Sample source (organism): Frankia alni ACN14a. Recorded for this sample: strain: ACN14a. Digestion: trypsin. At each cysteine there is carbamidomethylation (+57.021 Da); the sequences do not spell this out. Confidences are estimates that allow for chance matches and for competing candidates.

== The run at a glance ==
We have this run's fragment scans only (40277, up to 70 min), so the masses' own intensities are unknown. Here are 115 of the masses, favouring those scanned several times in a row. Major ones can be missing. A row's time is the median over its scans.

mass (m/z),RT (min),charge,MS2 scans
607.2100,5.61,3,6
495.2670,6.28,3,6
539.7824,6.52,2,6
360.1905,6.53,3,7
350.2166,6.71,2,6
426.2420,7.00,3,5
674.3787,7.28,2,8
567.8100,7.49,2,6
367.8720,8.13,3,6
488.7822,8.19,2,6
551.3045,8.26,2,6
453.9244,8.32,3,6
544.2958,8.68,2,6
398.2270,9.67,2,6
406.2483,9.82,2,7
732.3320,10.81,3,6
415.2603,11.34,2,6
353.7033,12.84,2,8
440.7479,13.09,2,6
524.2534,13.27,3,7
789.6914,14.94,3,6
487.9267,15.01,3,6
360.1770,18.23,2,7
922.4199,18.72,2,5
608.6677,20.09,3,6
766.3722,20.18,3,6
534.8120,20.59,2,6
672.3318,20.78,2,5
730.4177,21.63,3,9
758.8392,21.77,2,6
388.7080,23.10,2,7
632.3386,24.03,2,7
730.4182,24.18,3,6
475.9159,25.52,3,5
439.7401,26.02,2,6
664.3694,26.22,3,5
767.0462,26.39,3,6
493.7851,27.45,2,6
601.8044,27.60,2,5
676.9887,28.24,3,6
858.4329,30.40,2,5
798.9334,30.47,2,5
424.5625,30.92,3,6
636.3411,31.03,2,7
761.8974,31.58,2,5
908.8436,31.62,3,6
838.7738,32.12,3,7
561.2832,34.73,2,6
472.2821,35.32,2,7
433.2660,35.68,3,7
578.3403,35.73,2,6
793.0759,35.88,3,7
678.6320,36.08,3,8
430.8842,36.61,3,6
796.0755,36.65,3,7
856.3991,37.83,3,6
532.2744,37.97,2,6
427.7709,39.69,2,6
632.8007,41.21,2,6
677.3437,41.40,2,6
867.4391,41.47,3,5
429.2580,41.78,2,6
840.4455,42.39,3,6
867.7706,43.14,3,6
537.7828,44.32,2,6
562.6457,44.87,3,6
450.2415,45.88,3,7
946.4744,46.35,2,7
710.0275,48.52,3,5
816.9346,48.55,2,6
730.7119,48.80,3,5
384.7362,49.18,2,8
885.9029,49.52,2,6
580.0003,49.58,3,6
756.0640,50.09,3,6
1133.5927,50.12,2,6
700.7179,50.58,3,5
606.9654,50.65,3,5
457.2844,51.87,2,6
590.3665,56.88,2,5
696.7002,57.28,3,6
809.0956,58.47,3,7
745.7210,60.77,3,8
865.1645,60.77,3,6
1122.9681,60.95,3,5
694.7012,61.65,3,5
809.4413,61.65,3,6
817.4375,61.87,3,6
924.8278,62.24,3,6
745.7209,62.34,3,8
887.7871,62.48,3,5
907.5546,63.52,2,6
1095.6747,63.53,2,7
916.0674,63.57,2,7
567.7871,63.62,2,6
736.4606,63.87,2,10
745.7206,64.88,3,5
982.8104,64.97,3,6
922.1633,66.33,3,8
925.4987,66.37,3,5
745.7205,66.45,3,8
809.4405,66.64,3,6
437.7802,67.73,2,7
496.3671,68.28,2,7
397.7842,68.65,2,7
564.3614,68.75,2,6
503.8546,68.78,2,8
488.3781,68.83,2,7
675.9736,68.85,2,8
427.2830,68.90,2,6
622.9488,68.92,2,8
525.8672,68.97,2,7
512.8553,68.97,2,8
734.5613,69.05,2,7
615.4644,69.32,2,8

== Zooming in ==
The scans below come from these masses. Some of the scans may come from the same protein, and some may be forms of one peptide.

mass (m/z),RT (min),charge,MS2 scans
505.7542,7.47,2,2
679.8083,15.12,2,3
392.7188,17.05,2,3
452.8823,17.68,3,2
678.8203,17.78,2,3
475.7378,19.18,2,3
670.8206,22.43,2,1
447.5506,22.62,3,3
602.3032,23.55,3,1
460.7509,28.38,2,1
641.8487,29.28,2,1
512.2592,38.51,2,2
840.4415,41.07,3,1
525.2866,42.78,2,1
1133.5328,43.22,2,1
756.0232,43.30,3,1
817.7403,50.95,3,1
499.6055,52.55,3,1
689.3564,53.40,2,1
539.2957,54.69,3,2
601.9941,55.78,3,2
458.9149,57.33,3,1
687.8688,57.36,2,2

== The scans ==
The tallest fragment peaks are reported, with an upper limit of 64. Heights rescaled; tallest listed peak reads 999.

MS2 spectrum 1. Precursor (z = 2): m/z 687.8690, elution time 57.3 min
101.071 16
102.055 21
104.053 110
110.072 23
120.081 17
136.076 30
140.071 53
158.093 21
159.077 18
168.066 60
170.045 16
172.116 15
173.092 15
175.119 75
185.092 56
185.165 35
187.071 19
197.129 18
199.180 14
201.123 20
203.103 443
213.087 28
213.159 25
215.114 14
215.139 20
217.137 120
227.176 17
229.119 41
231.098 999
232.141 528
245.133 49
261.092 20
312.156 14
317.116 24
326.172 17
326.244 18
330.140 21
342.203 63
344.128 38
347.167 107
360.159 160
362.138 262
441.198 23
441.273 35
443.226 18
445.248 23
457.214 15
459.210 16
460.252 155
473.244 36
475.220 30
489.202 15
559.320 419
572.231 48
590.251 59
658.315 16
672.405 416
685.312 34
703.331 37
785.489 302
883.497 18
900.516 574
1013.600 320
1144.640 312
Suggested sequence: TEMLDLIVIDGR
Confidence: almost certain
Could also be: nothing close
Source protein: succinate dehydrogenase (sdhA, Q0RE27)
What each peak is: b2 (231.10), y8 (900.52), y2 (232.14), a2 (203.10), y5 (559.32), y6 (672.41), y9 (1013.60), y10 (1144.64), y7 (785.49), b3 (362.14), internal-MLD (360.16), y4 (460.25), internal-ML-CO (217.14), Imm-M (104.05), y3 (347.17), y1 (175.12), internal-LDL (342.20), b5 (590.25), internal-ML (245.13), internal-LD (229.12), b3-H2O (344.13), b6 (703.33), internal-MLDL (473.24), internal-IV-CO (185.17), internal-DLIV (441.27), b4 (475.22), b2-H2O (213.09), internal-IV (213.16), y3-NH3 (330.14), Imm-E (102.06), y1-NH3 (158.09), internal-LD-CO (201.12), internal-EM (261.09), y8-NH3 (883.50), internal-LIV (326.24), y4-NH3 (443.23), internal-LI (227.18), internal-EMLD (489.20), b4-H2O (457.21), y2-NH3 (215.11), internal-LI-CO (199.18)

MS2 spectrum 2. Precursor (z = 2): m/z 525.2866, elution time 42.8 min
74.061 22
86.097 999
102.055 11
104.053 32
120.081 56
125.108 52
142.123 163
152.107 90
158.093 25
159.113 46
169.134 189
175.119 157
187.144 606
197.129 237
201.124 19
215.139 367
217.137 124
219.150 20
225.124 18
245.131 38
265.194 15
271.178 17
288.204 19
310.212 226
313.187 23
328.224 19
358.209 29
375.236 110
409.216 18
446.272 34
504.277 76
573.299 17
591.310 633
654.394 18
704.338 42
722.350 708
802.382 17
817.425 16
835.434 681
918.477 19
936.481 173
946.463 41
Suggested sequence: LTLMSESLR
Confidence: almost certain
Could also be: nothing close
Source protein: succinate dehydrogenase (sdhA, Q0RE27)
What each peak is: Imm-L/I (86.10), y6 (722.35), y7 (835.43), y5 (591.31), a2 (187.14), b2 (215.14), b2-H2O (197.13), b3-H2O (310.21), y8 (936.48), y1 (175.12), internal-LM-CO (217.14), y3 (375.24), y4 (504.28), y6-H2O (704.34), internal-LM (245.13), Imm-M (104.05), y3-NH3 (358.21), y1-NH3 (158.09), Imm-T (74.06), y8-H2O (918.48), internal-SL (201.12), y2 (288.20), b3 (328.22), y7-H2O²⁺ (409.22), y5-H2O (573.30), y2-NH3 (271.18), y7-H2O (817.43), Imm-E (102.06)

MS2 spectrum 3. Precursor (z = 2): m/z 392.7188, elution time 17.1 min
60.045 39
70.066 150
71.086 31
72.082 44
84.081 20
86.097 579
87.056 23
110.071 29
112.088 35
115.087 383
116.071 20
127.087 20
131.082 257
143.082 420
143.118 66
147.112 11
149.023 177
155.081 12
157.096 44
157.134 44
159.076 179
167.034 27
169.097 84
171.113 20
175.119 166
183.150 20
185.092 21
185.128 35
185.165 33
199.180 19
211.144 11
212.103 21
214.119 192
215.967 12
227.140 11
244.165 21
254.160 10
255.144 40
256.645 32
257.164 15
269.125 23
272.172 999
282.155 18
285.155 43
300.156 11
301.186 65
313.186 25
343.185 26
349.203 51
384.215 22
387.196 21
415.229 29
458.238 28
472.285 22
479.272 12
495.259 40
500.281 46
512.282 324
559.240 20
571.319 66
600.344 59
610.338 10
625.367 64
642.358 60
Suggested sequence: AAAAIDPR
Confidence: almost certain
Could also be: nothing close
Source protein: Glycosyl transferase (FRAAL4552, Q0RH39)
What each peak is: y2 (272.17), Imm-L/I (86.10), b2 (143.08), a2 (115.09), b3 (214.12), y1 (175.12), Imm-P (70.07), y5 (571.32), y6 (642.36), y4 (500.28), internal-AI-CO (157.13), b4 (285.16), y2-NH3 (255.14), b6-H2O (495.26), internal-AI (185.13), Imm-R-NH3 (112.09), y3 (387.20), internal-AID (300.16), y2-H2O (254.16)

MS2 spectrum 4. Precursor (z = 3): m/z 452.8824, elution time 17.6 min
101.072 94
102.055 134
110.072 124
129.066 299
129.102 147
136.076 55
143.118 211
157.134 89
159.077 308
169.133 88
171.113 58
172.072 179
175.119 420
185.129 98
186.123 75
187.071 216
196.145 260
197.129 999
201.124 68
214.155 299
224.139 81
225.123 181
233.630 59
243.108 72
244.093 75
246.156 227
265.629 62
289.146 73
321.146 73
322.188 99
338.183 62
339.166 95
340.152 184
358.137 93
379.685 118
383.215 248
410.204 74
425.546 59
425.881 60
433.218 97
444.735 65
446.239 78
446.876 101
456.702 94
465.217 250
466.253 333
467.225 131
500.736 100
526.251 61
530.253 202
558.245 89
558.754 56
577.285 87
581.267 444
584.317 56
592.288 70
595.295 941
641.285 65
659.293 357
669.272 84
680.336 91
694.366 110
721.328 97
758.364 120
Suggested sequence: QIDAGNVEM[Oxidation]HAR
Confidence: almost certain
Could also be: nothing close
Source protein: succinate dehydrogenase (sdhA, Q0RE27)
What each peak is: y5-CH4SO (595.30), b6-H2O (581.27), y1 (175.12), y5 (659.29), y4-CH4SO (466.25), internal-DA-CO (159.08), a2 (214.16), internal-AG (129.07), y8²⁺ (465.22), y3 (383.22), y2 (246.16), internal-DA (187.07), y4 (530.25), b3-NH3 (340.15), b2-NH3 (225.12), internal-GN (172.07), Imm-E (102.06), b5-H2O (467.23), Imm-H (110.07), y6 (758.36), y6²⁺ (379.69), y6-CH4SO (694.37), parent-H2O³⁺ (446.88), y9²⁺ (500.74), y8-CH4SO²⁺ (433.22), b3-H2O (339.17), y8-NH3²⁺ (456.70), a1 (101.07), internal-DAGN (358.14), b7-H2O (680.34), y10²⁺ (558.25), b2-H2O (224.14), internal-DAG (244.09), b4-H2O (410.20), y5-H2O²⁺ (321.15), internal-AGN (243.11), y5-H2O (641.29), y4²⁺ (265.63), y10-CH4SO²⁺ (526.25), y4-CH4SO²⁺ (233.63)

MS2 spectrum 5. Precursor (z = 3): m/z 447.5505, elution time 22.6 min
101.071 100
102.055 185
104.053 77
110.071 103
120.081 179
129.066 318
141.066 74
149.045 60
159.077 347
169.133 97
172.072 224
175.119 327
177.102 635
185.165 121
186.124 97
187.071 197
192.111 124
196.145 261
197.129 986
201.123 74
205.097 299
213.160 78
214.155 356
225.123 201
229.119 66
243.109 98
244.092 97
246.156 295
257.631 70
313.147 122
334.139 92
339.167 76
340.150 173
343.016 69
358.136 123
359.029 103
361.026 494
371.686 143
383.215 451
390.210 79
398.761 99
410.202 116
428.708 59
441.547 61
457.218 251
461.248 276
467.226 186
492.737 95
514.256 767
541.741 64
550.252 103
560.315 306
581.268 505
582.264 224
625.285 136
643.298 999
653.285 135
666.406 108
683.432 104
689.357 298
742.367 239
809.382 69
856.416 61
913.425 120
Relative to scan 4, this peptide measures about 16.00 Da lighter. The peaks in common include scan 4's y1, y2 and y3. Moved by the same mass, divided by the ion's charge: that scan's y4 to 514.26, y4²⁺ to 257.63, y5 to 643.30, y6 to 742.37, y6²⁺ to 371.69.
Suggested sequence: QIDAGNVEMHAR
Confidence: almost certain
Could also be: nothing close
Source protein: succinate dehydrogenase (sdhA, Q0RE27)
What each peak is: y5 (643.30), y4 (514.26), b6-H2O (581.27), y3 (383.22), a2 (214.16), internal-DA-CO (159.08), y1 (175.12), internal-AG (129.07), y2 (246.16), y8²⁺ (457.22), y6 (742.37), internal-GN (172.07), b2-NH3 (225.12), internal-DA (187.07), b5-H2O (467.23), Imm-E (102.06), b3-NH3 (340.15), y6²⁺ (371.69), y5-H2O (625.29), y3²⁺ (192.11), internal-DAGN (358.14), y5-H2O²⁺ (313.15), y8 (913.43), b4-H2O (410.20), Imm-H (110.07), y10²⁺ (550.25), a1 (101.07), internal-AGN (243.11), internal-DAG (244.09), y9²⁺ (492.74), Imm-M (104.05), b3-H2O (339.17), internal-ID-CO (201.12), y4²⁺ (257.63), b8-H2O (809.38), internal-ID (229.12), y10-NH3²⁺ (541.74), parent-H2O³⁺ (441.55), y7 (856.42), y7²⁺ (428.71)

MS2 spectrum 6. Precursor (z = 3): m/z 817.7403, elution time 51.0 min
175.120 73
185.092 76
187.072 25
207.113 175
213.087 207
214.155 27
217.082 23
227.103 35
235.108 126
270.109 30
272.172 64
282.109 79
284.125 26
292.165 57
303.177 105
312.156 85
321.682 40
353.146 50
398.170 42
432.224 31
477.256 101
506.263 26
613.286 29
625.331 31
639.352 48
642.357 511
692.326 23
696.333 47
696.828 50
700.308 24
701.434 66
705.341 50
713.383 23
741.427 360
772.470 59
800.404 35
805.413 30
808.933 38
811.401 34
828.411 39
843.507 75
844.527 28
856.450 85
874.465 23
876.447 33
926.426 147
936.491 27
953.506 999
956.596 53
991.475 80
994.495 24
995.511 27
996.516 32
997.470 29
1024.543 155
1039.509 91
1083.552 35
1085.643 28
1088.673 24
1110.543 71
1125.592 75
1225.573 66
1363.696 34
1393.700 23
Suggested sequence: SFYKLGDDIADTTAPDVPIEQR
Confidence: almost certain
Could also be: nothing close
Source protein: succinate dehydrogenase (sdhA, Q0RE27)
What each peak is: y8 (953.51), y5 (642.36), y6 (741.43), internal-PD (213.09), a2 (207.11), y9 (1024.54), b8 (926.43), b2 (235.11), y2 (303.18), y8²⁺ (477.26), b9 (1039.51), internal-PDV (312.16), y7 (856.45), internal-PD-CO (185.09), y10 (1125.59), y1 (175.12), b10 (1110.54), b11 (1225.57), internal-YK (292.17), b5 (639.35), b3 (398.17), y5²⁺ (321.68), b7 (811.40), y5-NH3 (625.33), y3 (432.22), b11²⁺ (613.29), internal-APD (284.13), internal-AD (187.07), internal-DT (217.08)
Another precursor seems to contribute: YAEDAELAAGVAVVTR (2+, m/z 817.92): y7 (701.43), y8 (772.47), y9 (843.51), y10 (956.60)

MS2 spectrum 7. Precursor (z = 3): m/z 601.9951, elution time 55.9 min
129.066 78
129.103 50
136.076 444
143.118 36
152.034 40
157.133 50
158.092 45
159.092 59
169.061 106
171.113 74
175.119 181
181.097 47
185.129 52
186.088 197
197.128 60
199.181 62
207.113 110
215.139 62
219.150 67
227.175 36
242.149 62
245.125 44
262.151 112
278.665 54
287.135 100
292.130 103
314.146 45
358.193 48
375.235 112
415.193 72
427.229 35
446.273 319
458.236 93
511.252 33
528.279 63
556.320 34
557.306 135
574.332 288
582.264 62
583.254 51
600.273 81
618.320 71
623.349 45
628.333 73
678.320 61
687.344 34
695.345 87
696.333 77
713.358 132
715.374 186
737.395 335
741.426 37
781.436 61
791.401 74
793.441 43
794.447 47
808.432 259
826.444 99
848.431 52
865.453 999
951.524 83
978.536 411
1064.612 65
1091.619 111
Suggested sequence: GQTGQQLLIGAYQALSR
Confidence: almost certain
Could also be: nothing close
Source protein: succinate dehydrogenase (sdhA, Q0RE27)
What each peak is: y8 (865.45), Imm-Y (136.08), y9 (978.54), y6 (737.40), y4 (446.27), y5 (574.33), y7 (808.43), b2 (186.09), y1 (175.12), y5-NH3 (557.31), b7 (713.36), y2 (262.15), y3 (375.24), y10 (1091.62), b2-NH3 (169.06), internal-YQ (292.13), b3 (287.14), b8 (826.44), b7-H2O (695.35), b6 (600.27), internal-GA (129.07), b7-NH3 (696.33), y7-NH3 (791.40), internal-IG (171.11), internal-QTGQ (415.19), b6-H2O (582.26), internal-LL-CO (199.18), internal-QL (242.15), y5-H2O²⁺ (278.67), y8-NH3 (848.43), internal-AL (185.13), internal-AL-CO (157.13), a2 (158.09), internal-GQQ (314.15), y2-NH3 (245.13), internal-LL (227.18), internal-IG-CO (143.12), internal-GQQL (427.23), y5-H2O (556.32)

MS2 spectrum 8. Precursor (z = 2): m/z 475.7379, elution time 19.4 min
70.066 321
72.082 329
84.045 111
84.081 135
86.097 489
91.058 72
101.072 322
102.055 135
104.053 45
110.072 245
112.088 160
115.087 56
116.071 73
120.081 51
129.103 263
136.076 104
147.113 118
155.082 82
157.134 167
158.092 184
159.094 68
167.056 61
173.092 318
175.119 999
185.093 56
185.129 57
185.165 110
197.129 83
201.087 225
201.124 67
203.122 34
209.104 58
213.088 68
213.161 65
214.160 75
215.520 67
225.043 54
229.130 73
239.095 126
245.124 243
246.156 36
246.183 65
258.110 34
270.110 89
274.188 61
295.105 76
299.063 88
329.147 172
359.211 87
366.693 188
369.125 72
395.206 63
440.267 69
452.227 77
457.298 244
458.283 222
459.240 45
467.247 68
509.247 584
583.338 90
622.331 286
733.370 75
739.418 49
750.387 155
Suggested sequence: AEQLGGGYR
Confidence: almost certain
Could also be: nothing close
Source protein: Glycosyl transferase (FRAAL4552, Q0RH39)
What each peak is: y1 (175.12), y5 (509.25), Imm-L/I (86.10), Imm-Q (101.07), a2 (173.09), y6 (622.33), b2 (201.09), y1-NH3 (158.09), b3 (329.15), Imm-R-NH3 (112.09), y7 (750.39), Imm-E (102.06), Imm-E-H2O (84.05), Imm-Y (136.08), y4 (452.23), y7-NH3 (733.37), y3 (395.21)

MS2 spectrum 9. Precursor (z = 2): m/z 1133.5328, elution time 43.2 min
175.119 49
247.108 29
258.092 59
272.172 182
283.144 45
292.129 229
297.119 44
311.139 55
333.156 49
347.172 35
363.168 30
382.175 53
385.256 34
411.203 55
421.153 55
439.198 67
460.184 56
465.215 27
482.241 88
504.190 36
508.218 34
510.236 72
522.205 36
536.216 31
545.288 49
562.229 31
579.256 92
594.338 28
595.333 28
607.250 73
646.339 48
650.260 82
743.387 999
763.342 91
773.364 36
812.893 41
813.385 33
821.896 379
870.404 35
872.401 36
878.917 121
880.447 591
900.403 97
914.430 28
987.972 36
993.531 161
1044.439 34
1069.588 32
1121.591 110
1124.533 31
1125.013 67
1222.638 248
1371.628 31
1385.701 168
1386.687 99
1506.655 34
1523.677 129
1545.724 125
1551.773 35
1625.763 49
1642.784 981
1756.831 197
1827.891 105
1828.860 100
Suggested sequence: GAYFANPCYTQIHPTCIPR
Confidence: almost certain
Could also be: nothing close
Source protein: succinate dehydrogenase (sdhA, Q0RE27)
What each peak is: y6 (743.39), y13 (1642.78), y7 (880.45), y13²⁺ (821.90), y10 (1222.64), b3 (292.13), y14 (1756.83), y2 (272.17), y11 (1385.70), y8 (993.53), b13 (1523.68), y12 (1545.72), y14²⁺ (878.92), y9 (1121.59), internal-PCYTQI (763.34), a5 (482.24), internal-PCYTQ (650.26), b6-NH3 (607.25), b5 (510.24), b4 (439.20), parent-NH3²⁺ (1125.01), internal-PC (258.09), internal-PCY (421.15), a4 (411.20), internal-YF (311.14), internal-AYF (382.18), y1 (175.12), y4 (545.29), internal-FAN (333.16), y13-NH3 (1625.76), y5 (646.34), internal-YF-CO (283.14), y13-H2O²⁺ (812.89), internal-PCYT (522.21), y12²⁺ (773.36), y16²⁺ (987.97), y14-NH3²⁺ (870.40), b13-NH3 (1506.66), y3 (385.26), y13-NH3²⁺ (813.39), parent-H2O²⁺ (1124.53), y15²⁺ (914.43)

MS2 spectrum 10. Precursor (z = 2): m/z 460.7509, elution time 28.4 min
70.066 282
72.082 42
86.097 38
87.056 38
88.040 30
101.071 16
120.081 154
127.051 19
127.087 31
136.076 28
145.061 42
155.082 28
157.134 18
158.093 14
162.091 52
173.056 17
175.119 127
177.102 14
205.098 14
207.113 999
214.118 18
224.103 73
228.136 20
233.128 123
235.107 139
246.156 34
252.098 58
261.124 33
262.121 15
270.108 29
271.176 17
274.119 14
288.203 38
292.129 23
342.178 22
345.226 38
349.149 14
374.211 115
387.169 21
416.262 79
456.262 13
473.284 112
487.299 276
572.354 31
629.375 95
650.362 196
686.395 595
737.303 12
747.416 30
Suggested sequence: SFGGVQVAR
Confidence: almost certain
Could also be: nothing close
Source protein: succinate dehydrogenase (sdhA, Q0RE27)
What each peak is: a2 (207.11), y7 (686.40), Imm-F (120.08), b2 (235.11), y1 (175.12), y4 (473.28), y6 (629.38), Imm-V (72.08), y3 (345.23), y2 (246.16), y5 (572.35), b3 (292.13), internal-GGVQ (342.18), internal-VQ (228.14), internal-GGV (214.12), Imm-Q (101.07), internal-FGG (262.12), internal-FG (205.10), b3-H2O (274.12), b4 (349.15), internal-FG-CO (177.10), y1-NH3 (158.09), y4-NH3 (456.26)
Another precursor seems to contribute: DGPYAQLR (2+, m/z 460.24): b2 (173.06), b3 (270.11), y2 (288.20), y3 (416.26), y4 (487.30), y5 (650.36), y6 (747.42)

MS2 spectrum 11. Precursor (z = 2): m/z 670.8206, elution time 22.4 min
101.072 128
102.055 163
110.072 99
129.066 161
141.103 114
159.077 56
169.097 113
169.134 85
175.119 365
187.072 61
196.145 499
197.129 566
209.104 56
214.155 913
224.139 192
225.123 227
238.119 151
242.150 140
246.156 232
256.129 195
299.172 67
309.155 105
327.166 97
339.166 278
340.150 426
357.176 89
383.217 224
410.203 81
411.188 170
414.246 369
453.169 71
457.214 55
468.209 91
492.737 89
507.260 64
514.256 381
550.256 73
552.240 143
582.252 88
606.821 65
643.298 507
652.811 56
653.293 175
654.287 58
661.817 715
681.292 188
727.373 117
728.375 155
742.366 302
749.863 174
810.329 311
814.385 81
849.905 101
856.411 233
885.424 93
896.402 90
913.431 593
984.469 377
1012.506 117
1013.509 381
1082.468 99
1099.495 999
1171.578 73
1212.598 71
Same neutral mass as scan 5, at another charge and at about the same time. Shared peaks include scan 5's y3, y4, y5, y6, y7, y8, y9²⁺ and y10²⁺.
Suggested sequence: QIDAGNVEMHAR
Confidence: almost certain
Could also be: nothing close
Source protein: succinate dehydrogenase (sdhA, Q0RE27)
What each peak is: y10 (1099.50), a2 (214.16), parent-H2O²⁺ (661.82), y8 (913.43), y5 (643.30), b3-NH3 (340.15), y4 (514.26), y9 (984.47), y1 (175.12), y6 (742.37), b3-H2O (339.17), y7 (856.41), y2 (246.16), b2-NH3 (225.12), y3 (383.22), b2-H2O (224.14), b4-NH3 (411.19), Imm-E (102.06), internal-AG (129.07), b2 (242.15), a1 (101.07), Imm-H (110.07), y10-NH3 (1082.47), b5-NH3 (468.21), y8-NH3 (896.40), y9²⁺ (492.74), b3 (357.18), b6-NH3 (582.25), b4-H2O (410.20), y10²⁺ (550.26), internal-DA (187.07), internal-DA-CO (159.08), internal-HA (209.10)
Another precursor seems to contribute: APSAPSTPTDPAAR (2+, m/z 669.84): b2 (169.10), b3 (256.13), b4 (327.17), y4 (414.25), y7 (727.37), y10 (1012.51)

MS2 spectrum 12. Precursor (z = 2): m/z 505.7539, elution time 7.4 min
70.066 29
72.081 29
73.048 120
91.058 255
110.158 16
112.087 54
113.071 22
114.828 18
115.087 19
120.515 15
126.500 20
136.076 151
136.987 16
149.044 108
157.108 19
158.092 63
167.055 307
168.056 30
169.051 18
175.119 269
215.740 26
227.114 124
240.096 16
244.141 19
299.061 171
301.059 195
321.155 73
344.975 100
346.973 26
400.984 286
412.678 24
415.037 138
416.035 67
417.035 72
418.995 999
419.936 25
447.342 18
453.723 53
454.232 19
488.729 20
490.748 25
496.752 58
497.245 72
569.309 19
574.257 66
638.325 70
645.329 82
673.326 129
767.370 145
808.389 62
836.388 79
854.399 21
Suggested sequence: SRESNVYR
Confidence: almost certain
Could also be: nothing close
Source protein: succinate dehydrogenase (sdhA, Q0RE27)
What each peak is: y1 (175.12), Imm-Y (136.08), y6 (767.37), b6 (673.33), b2-NH3 (227.11), a6 (645.33), b7 (836.39), y2-NH3 (321.16), parent-NH3²⁺ (497.25), y5 (638.33), b5 (574.26), y1-NH3 (158.09), parent-H2O²⁺ (496.75), Imm-R-NH3 (112.09), y7-NH3²⁺ (453.72), Imm-V (72.08), y1-H2O (157.11), b2 (244.14)

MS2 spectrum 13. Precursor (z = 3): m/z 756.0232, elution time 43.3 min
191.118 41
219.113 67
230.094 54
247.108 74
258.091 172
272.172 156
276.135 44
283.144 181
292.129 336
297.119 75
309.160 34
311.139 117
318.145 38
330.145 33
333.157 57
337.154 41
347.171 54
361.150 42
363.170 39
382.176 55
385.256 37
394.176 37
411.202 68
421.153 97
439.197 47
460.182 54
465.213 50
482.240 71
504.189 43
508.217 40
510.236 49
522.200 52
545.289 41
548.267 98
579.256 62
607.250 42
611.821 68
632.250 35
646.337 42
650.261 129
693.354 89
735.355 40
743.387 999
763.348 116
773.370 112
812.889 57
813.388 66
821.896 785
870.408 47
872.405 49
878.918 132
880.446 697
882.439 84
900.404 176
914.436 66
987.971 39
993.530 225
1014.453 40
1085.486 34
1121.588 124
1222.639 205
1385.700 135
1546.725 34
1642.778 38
Same neutral mass as scan 9, at another charge and at about the same time. Shared peaks include that scan's y10, y11, y12²⁺, y13, y13²⁺, y14²⁺, y15²⁺ and y16²⁺.
Suggested sequence: GAYFANPCYTQIHPTCIPR
Confidence: almost certain
Could also be: nothing close
Source protein: succinate dehydrogenase (sdhA, Q0RE27)
What each peak is: y6 (743.39), y13²⁺ (821.90), y7 (880.45), b3 (292.13), y8 (993.53), y10 (1222.64), internal-YF-CO (283.14), internal-PC (258.09), y2 (272.17), y11 (1385.70), y14²⁺ (878.92), internal-PCYTQ (650.26), y9 (1121.59), internal-YF (311.14), internal-PCYTQI (763.35), y12²⁺ (773.37), internal-PCY (421.15), y11²⁺ (693.35), a5 (482.24), y10²⁺ (611.82), a4 (411.20), internal-FA (219.11), y13-NH3²⁺ (813.39), y15²⁺ (914.44), y13-H2O²⁺ (812.89), internal-FAN (333.16), internal-AYF (382.18), internal-PC-CO (230.09), internal-PCYT (522.20), b5 (510.24), b4 (439.20), y14-NH3²⁺ (870.41), b6-NH3 (607.25), y5 (646.34), y4 (545.29), internal-FA-CO (191.12), y16²⁺ (987.97), y13 (1642.78), y3 (385.26)

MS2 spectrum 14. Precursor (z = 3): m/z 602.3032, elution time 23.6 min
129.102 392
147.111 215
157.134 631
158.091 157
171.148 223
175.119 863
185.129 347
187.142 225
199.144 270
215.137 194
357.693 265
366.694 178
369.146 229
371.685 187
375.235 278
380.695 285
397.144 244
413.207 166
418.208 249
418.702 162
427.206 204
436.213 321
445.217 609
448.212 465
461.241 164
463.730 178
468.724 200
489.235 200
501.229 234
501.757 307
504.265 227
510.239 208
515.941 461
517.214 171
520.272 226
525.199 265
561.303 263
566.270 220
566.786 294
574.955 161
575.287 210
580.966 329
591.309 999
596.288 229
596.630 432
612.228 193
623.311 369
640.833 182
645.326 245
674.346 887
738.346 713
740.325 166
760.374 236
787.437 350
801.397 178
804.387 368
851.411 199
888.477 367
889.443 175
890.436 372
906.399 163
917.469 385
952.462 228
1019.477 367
Compared with scan 2, the neutral mass is about 755.33 Da heavier. Recurring here: scan 2's y1, y3, y4 and y5.
Suggested sequence: SGDHQSKLTLM[Oxidation]SESLR
Confidence: almost certain
Could also be: nothing close
Source protein: succinate dehydrogenase (sdhA, Q0RE27)
What each peak is: y5 (591.31), y1 (175.12), y6 (738.35), parent-NH3³⁺ (596.63), y8-CH4SO (888.48), parent-CH4SO³⁺ (580.97), y3 (375.24), b5 (525.20), b8-H2O²⁺ (418.21), b4 (397.14), parent-H2O³⁺ (596.29), a4 (369.15), y8 (952.46), y4 (504.27), b8²⁺ (427.21), b9-H2O²⁺ (468.72), y7 (851.41), b6 (612.23), y11²⁺ (640.83), b7 (740.33), b8-NH3²⁺ (418.70), y1-NH3 (158.09)

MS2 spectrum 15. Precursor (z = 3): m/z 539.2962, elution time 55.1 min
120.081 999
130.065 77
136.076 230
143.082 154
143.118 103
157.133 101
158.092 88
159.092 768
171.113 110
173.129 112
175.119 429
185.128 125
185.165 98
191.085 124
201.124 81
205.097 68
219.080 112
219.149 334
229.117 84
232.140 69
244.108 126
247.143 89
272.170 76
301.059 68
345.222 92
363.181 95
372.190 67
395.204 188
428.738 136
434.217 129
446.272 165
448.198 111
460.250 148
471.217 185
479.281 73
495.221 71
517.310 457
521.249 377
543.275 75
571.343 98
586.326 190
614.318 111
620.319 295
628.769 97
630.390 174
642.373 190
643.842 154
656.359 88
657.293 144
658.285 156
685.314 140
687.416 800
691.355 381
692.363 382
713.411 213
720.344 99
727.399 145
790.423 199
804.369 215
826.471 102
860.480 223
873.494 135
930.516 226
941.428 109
Suggested sequence: IAIESAAAVVAVSAGMR
Confidence: highly likely
Could also be: nothing close
Source protein: Glycosyl transferase (FRAAL4552, Q0RH39)
What each peak is: y1 (175.12), y7 (691.36), y5 (521.25), y6 (620.32), y8 (790.42), b8 (727.40), y4 (434.22), b2 (185.13), b9 (826.47), a2 (157.13), y3 (363.18), b7 (656.36), y1-NH3 (158.09)

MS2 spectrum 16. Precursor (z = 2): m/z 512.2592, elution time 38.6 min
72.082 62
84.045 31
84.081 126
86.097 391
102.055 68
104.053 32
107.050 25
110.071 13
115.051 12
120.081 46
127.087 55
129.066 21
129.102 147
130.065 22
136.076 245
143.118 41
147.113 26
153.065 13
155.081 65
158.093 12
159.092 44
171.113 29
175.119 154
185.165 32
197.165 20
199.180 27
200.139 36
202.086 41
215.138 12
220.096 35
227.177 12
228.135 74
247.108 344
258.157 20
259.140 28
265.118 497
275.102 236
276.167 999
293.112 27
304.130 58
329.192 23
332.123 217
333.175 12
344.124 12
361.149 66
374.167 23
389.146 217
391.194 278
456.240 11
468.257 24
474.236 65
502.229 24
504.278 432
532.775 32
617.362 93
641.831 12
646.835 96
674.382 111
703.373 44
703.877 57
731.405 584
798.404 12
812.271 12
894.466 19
Suggested sequence: EYGGLLDTR
Confidence: almost certain
Could also be: nothing close
Source protein: succinate dehydrogenase (sdhA, Q0RE27)
What each peak is: y2 (276.17), y7 (731.41), a2 (265.12), y4 (504.28), Imm-L/I (86.10), y3 (391.19), Imm-Y (136.08), b2-H2O (275.10), b3-H2O (332.12), b4-H2O (389.15), y1 (175.12), y6 (674.38), y5 (617.36), internal-GGL (228.14), a1 (102.06), internal-GL-CO (143.12), Imm-E-H2O (84.05), internal-GL (171.11), y2-NH3 (259.14), internal-LL-CO (199.18), b2 (293.11), b5-H2O (502.23), y3-NH3 (374.17), y2-H2O (258.16), y8 (894.47), y1-NH3 (158.09), internal-LL (227.18), internal-GG (115.05)

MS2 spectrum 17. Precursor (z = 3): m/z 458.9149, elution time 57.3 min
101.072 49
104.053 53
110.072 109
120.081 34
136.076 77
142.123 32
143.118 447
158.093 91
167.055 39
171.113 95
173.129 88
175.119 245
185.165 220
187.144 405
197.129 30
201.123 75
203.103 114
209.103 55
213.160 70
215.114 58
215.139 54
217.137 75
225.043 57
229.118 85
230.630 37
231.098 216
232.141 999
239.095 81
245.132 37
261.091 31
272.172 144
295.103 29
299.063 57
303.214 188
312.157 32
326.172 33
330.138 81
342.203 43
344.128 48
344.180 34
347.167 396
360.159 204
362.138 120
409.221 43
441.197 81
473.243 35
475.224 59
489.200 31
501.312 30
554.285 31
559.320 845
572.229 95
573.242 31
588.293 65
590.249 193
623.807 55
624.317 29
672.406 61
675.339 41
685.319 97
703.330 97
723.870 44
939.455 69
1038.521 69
The same neutral mass as scan 1, at another charge and at about the same time. Recurring here: scan 1's b4, b5, b6, y1, y2, y3, y5 and y6.
Suggested sequence: TEMLDLIVIDGR
Confidence: almost certain
Could also be: nothing close
Source protein: succinate dehydrogenase (sdhA, Q0RE27)
What each peak is: y2 (232.14), y5 (559.32), y3 (347.17), y1 (175.12), internal-IV-CO (185.17), b2 (231.10), internal-MLD (360.16), b5 (590.25), b3 (362.14), a2 (203.10), b6-H2O (685.32), b6 (703.33), y1-NH3 (158.09), internal-LD (229.12), y3-NH3 (330.14), internal-LD-CO (201.12), internal-ML-CO (217.14), internal-IV (213.16), y6 (672.41), b4 (475.22), y2-NH3 (215.11), Imm-M (104.05), b3-H2O (344.13), internal-LDL (342.20), a6 (675.34), y4²⁺ (230.63), internal-ML (245.13), internal-MLDL (473.24), internal-EM (261.09), internal-EMLD (489.20)

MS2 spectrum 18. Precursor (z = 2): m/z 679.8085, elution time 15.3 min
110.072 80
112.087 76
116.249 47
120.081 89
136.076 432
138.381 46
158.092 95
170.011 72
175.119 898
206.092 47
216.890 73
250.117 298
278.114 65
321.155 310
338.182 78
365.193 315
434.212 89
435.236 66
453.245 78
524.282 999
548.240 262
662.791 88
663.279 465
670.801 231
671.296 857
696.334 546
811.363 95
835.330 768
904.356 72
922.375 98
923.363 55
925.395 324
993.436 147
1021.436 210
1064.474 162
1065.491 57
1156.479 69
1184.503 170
Suggested sequence: NYRNDGDSVYR
Confidence: almost certain
Could also be: nothing close
Source protein: succinate dehydrogenase (sdhA, Q0RE27)
What each peak is: y4 (524.28), y1 (175.12), parent-NH3²⁺ (671.30), b7 (835.33), y6 (696.33), b5 (663.28), Imm-Y (136.08), y8 (925.40), y2-NH3 (321.16), a2 (250.12), parent-H2O²⁺ (670.80), b9 (1021.44), b10 (1184.50), y9-NH3 (1064.47), a9 (993.44), b8 (922.38), y1-NH3 (158.09), y7 (811.36), b3 (434.21), y2 (338.18), Imm-R-NH3 (112.09), b8-H2O (904.36), b2 (278.11)

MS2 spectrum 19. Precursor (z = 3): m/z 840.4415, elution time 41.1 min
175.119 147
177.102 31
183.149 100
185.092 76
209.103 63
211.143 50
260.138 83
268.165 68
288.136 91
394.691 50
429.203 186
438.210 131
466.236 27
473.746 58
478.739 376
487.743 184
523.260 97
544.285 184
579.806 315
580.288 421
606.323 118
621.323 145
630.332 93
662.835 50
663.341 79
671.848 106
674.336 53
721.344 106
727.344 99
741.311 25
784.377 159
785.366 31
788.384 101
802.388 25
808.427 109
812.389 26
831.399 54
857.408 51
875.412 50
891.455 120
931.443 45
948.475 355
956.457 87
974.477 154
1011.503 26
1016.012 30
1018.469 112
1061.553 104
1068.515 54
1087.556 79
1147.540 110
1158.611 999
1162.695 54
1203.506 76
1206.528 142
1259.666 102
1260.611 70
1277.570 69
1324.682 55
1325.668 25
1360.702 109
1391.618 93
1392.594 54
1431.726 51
Suggested sequence: AHGAHSQVSVLATTPLGGIDTTATGR picked at isotope +1
Confidence: almost certain
Could also be: nothing close
Source protein: Uncharacterized protein (FRAAL0044, Q0RUL2)
What each peak is: b12 (1158.61), b10-H2O²⁺ (478.74), y10 (948.48), b12²⁺ (579.81), b9-H2O²⁺ (429.20), b11²⁺ (544.29), b10²⁺ (487.74), b10 (974.48), y1 (175.12), b13-H2O²⁺ (621.32), b9²⁺ (438.21), y9 (891.46), y6 (606.32), b14 (1360.70), b14-H2O²⁺ (671.85), y7 (721.34), y11 (1061.55), b13 (1259.67), b8 (788.38), internal-PL-CO (183.15), b13²⁺ (630.33), b10-H2O (956.46), b11 (1087.56), internal-PLG (268.17), b2 (209.10), y15 (1431.73), b9-H2O (857.41), b8²⁺ (394.69), b9 (875.41), internal-PL (211.14), y10-NH3 (931.44), y10-NH3²⁺ (466.24)

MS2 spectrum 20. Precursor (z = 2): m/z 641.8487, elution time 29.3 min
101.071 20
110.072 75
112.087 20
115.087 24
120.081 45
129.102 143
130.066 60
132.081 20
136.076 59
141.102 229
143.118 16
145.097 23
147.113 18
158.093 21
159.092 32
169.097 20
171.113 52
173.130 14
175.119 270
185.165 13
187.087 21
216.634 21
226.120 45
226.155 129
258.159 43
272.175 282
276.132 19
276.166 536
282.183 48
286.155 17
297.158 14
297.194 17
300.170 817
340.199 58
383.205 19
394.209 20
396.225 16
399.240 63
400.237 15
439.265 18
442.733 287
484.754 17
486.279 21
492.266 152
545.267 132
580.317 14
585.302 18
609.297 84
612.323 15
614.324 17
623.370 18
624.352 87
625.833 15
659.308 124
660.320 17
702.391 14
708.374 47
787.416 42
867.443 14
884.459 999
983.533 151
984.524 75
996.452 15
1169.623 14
Suggested sequence: IWVPKNPGDTR
Confidence: almost certain
Could also be: nothing close
Source protein: succinate dehydrogenase (sdhA, Q0RE27)
What each peak is: y8 (884.46), b2 (300.17), y2 (276.17), y8²⁺ (442.73), a2 (272.18), y1 (175.12), y9²⁺ (492.27), y9 (983.53), y5 (545.27), internal-PK (226.16), y6 (659.31), internal-PKNPGD (609.30), b3 (399.24), internal-PKN (340.20), y2-H2O (258.16), y7 (787.42), Imm-W (159.09), y1-NH3 (158.09), y7²⁺ (394.21), Imm-R-NH3 (112.09), internal-WVP (383.21), y10²⁺ (585.30), internal-VPKN (439.27), internal-WV (286.16), y8-NH3 (867.44), y10 (1169.62)

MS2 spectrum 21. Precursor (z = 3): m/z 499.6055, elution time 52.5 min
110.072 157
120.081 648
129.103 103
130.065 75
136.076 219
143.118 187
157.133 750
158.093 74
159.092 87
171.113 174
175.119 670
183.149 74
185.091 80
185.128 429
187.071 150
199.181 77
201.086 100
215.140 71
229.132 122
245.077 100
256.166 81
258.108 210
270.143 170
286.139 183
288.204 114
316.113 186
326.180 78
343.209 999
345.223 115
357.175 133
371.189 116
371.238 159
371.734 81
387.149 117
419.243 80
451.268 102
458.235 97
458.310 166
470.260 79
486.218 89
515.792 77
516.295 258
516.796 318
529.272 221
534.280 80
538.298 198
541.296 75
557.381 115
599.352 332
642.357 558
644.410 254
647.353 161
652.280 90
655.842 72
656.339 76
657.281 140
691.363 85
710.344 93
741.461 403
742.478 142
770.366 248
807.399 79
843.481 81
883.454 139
Suggested sequence: ALADAVNTVLADPAR
Confidence: almost certain
Could also be: nothing close
Source protein: Glycosyl transferase (FRAAL4552, Q0RH39)
What each peak is: y3 (343.21), a2 (157.13), y1 (175.12), y6 (642.36), b2 (185.13), y5 (529.27), internal-ADA (258.11), internal-DAV (286.14), internal-ADAV (357.18), y2-NH3 (229.13), b4 (371.19), y4 (458.24), b3 (256.17), y3-NH3 (326.18), b6 (541.30), y1-NH3 (158.09)

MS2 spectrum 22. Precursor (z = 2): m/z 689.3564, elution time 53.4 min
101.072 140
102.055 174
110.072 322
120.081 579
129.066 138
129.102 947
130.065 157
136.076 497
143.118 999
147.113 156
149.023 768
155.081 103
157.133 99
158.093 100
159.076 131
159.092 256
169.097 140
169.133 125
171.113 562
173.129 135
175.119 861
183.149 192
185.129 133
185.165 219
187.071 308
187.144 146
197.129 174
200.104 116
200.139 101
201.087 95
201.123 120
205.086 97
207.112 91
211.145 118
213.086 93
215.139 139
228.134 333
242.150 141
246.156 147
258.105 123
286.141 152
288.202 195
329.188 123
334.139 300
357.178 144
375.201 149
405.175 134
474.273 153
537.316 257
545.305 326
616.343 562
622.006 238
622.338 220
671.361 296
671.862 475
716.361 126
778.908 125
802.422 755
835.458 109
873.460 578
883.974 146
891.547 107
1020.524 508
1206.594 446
Suggested sequence: AVGEFAWAAVAER picked at isotope +1
Confidence: almost certain
Could also be: nothing close
Source protein: Glycosyl transferase (FRAAL4552, Q0RH39)
What each peak is: a2 (143.12), y1 (175.12), y7 (802.42), Imm-F (120.08), y8 (873.46), b2 (171.11), y6 (616.34), y9 (1020.52), y11 (1206.59), b3 (228.13), y5 (545.31), internal-GE (187.07), internal-GEF (334.14), Imm-W (159.09), Imm-E (102.06), y4 (474.27), internal-VGE (286.14), y3 (375.20), b4 (357.18), internal-AAV (242.15), internal-GEFA (405.18), internal-GE-CO (159.08), a3 (200.14), y1-NH3 (158.09), internal-AE (201.09)

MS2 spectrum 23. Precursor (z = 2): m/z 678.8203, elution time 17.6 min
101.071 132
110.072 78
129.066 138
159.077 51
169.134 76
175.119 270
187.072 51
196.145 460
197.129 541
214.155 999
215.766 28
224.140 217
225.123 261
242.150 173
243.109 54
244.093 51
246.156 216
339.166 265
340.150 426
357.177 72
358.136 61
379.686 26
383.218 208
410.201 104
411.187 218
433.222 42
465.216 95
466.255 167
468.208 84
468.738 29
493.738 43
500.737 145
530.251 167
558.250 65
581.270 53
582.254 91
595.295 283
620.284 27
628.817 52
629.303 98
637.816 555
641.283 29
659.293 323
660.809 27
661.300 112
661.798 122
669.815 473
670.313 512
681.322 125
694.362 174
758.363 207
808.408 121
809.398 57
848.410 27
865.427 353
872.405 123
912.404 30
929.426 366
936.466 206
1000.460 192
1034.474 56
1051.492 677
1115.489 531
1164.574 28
The same neutral mass as scan 4, at another charge and at about the same time. Recurring here: that scan's y3, y4, y5, y6, y6²⁺, y8²⁺, y9²⁺ and y10²⁺.
Suggested sequence: QIDAGNVEM[Oxidation]HAR
Confidence: almost certain
Could also be: nothing close
Source protein: succinate dehydrogenase (sdhA, Q0RE27)
What each peak is: a2 (214.16), y10-CH4SO (1051.49), y10 (1115.49), parent-NH3²⁺ (670.31), parent-H2O²⁺ (669.82), b3-NH3 (340.15), y8 (929.43), y8-CH4SO (865.43), y5 (659.29), y5-CH4SO (595.30), y1 (175.12), b3-H2O (339.17), b2-NH3 (225.12), b4-NH3 (411.19), b2-H2O (224.14), y2 (246.16), y3 (383.22), y6 (758.36), y9-CH4SO (936.47), y9 (1000.46), y6-CH4SO (694.36), b2 (242.15), y4-CH4SO (466.26), y4 (530.25), y9²⁺ (500.74), internal-AG (129.07), a1 (101.07), b7-NH3 (681.32), y7 (872.41), y7-CH4SO (808.41), b4-H2O (410.20), y8²⁺ (465.22), b6-NH3 (582.25), b5-NH3 (468.21), Imm-H (110.07), b3 (357.18), y10²⁺ (558.25), internal-DAGN (358.14), internal-AGN (243.11), b6-H2O (581.27), internal-DA-CO (159.08), internal-DAG (244.09), internal-DA (187.07), y8-NH3 (912.40), y5-H2O (641.28), y9-CH4SO²⁺ (468.74), y11-CH4SO (1164.57), y6²⁺ (379.69)

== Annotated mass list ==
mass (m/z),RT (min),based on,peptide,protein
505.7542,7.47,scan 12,SRESNVYR,sdhA
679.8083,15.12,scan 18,NYRNDGDSVYR,sdhA
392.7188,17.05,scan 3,AAAAIDPR,Glycosyl transferase (Q0RH39)
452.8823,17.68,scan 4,QIDAGNVEM[Oxidation]HAR,sdhA
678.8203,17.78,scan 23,QIDAGNVEM[Oxidation]HAR,sdhA
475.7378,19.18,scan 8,AEQLGGGYR,Glycosyl transferase (Q0RH39)
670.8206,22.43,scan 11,QIDAGNVEMHAR,sdhA
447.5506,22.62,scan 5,QIDAGNVEMHAR,sdhA
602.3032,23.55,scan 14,SGDHQSKLTLM[Oxidation]SESLR,sdhA
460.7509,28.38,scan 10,SFGGVQVAR,sdhA
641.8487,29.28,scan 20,IWVPKNPGDTR,sdhA
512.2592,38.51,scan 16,EYGGLLDTR,sdhA
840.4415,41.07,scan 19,AHGAHSQVSVLATTPLGGIDTTATGR picked at isotope +1,Uncharacterized protein (Q0RUL2)
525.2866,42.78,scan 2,LTLMSESLR,sdhA
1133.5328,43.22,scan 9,GAYFANPCYTQIHPTCIPR,sdhA
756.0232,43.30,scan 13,GAYFANPCYTQIHPTCIPR,sdhA
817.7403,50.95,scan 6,SFYKLGDDIADTTAPDVPIEQR,sdhA
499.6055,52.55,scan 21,ALADAVNTVLADPAR,Glycosyl transferase (Q0RH39)
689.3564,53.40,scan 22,AVGEFAWAAVAER picked at isotope +1,Glycosyl transferase (Q0RH39)
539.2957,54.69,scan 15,IAIESAAAVVAVSAGMR,Glycosyl transferase (Q0RH39)
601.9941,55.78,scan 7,GQTGQQLLIGAYQALSR,sdhA
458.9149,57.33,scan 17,TEMLDLIVIDGR,sdhA
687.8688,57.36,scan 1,TEMLDLIVIDGR,sdhA

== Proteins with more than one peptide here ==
- Scans 1, 2, 4, 5, 6, 7, 9, 10, 11, 12, 13, 14, 16, 17, 18, 20 and 23: 12 peptides of succinate dehydrogenase (sdhA, Q0RE27). These scans cover residues 2-23, 93-103, 116-123, 145-162, 168-208, 262-296 and 301-311 of its 645 residues.
- Scans 3, 8, 15, 21 and 22: 5 peptides of Glycosyl transferase (FRAAL4552, Q0RH39). These scans cover residues 144-152, 160-176, 242-249, 355-369 and 381-393 of its 404 residues.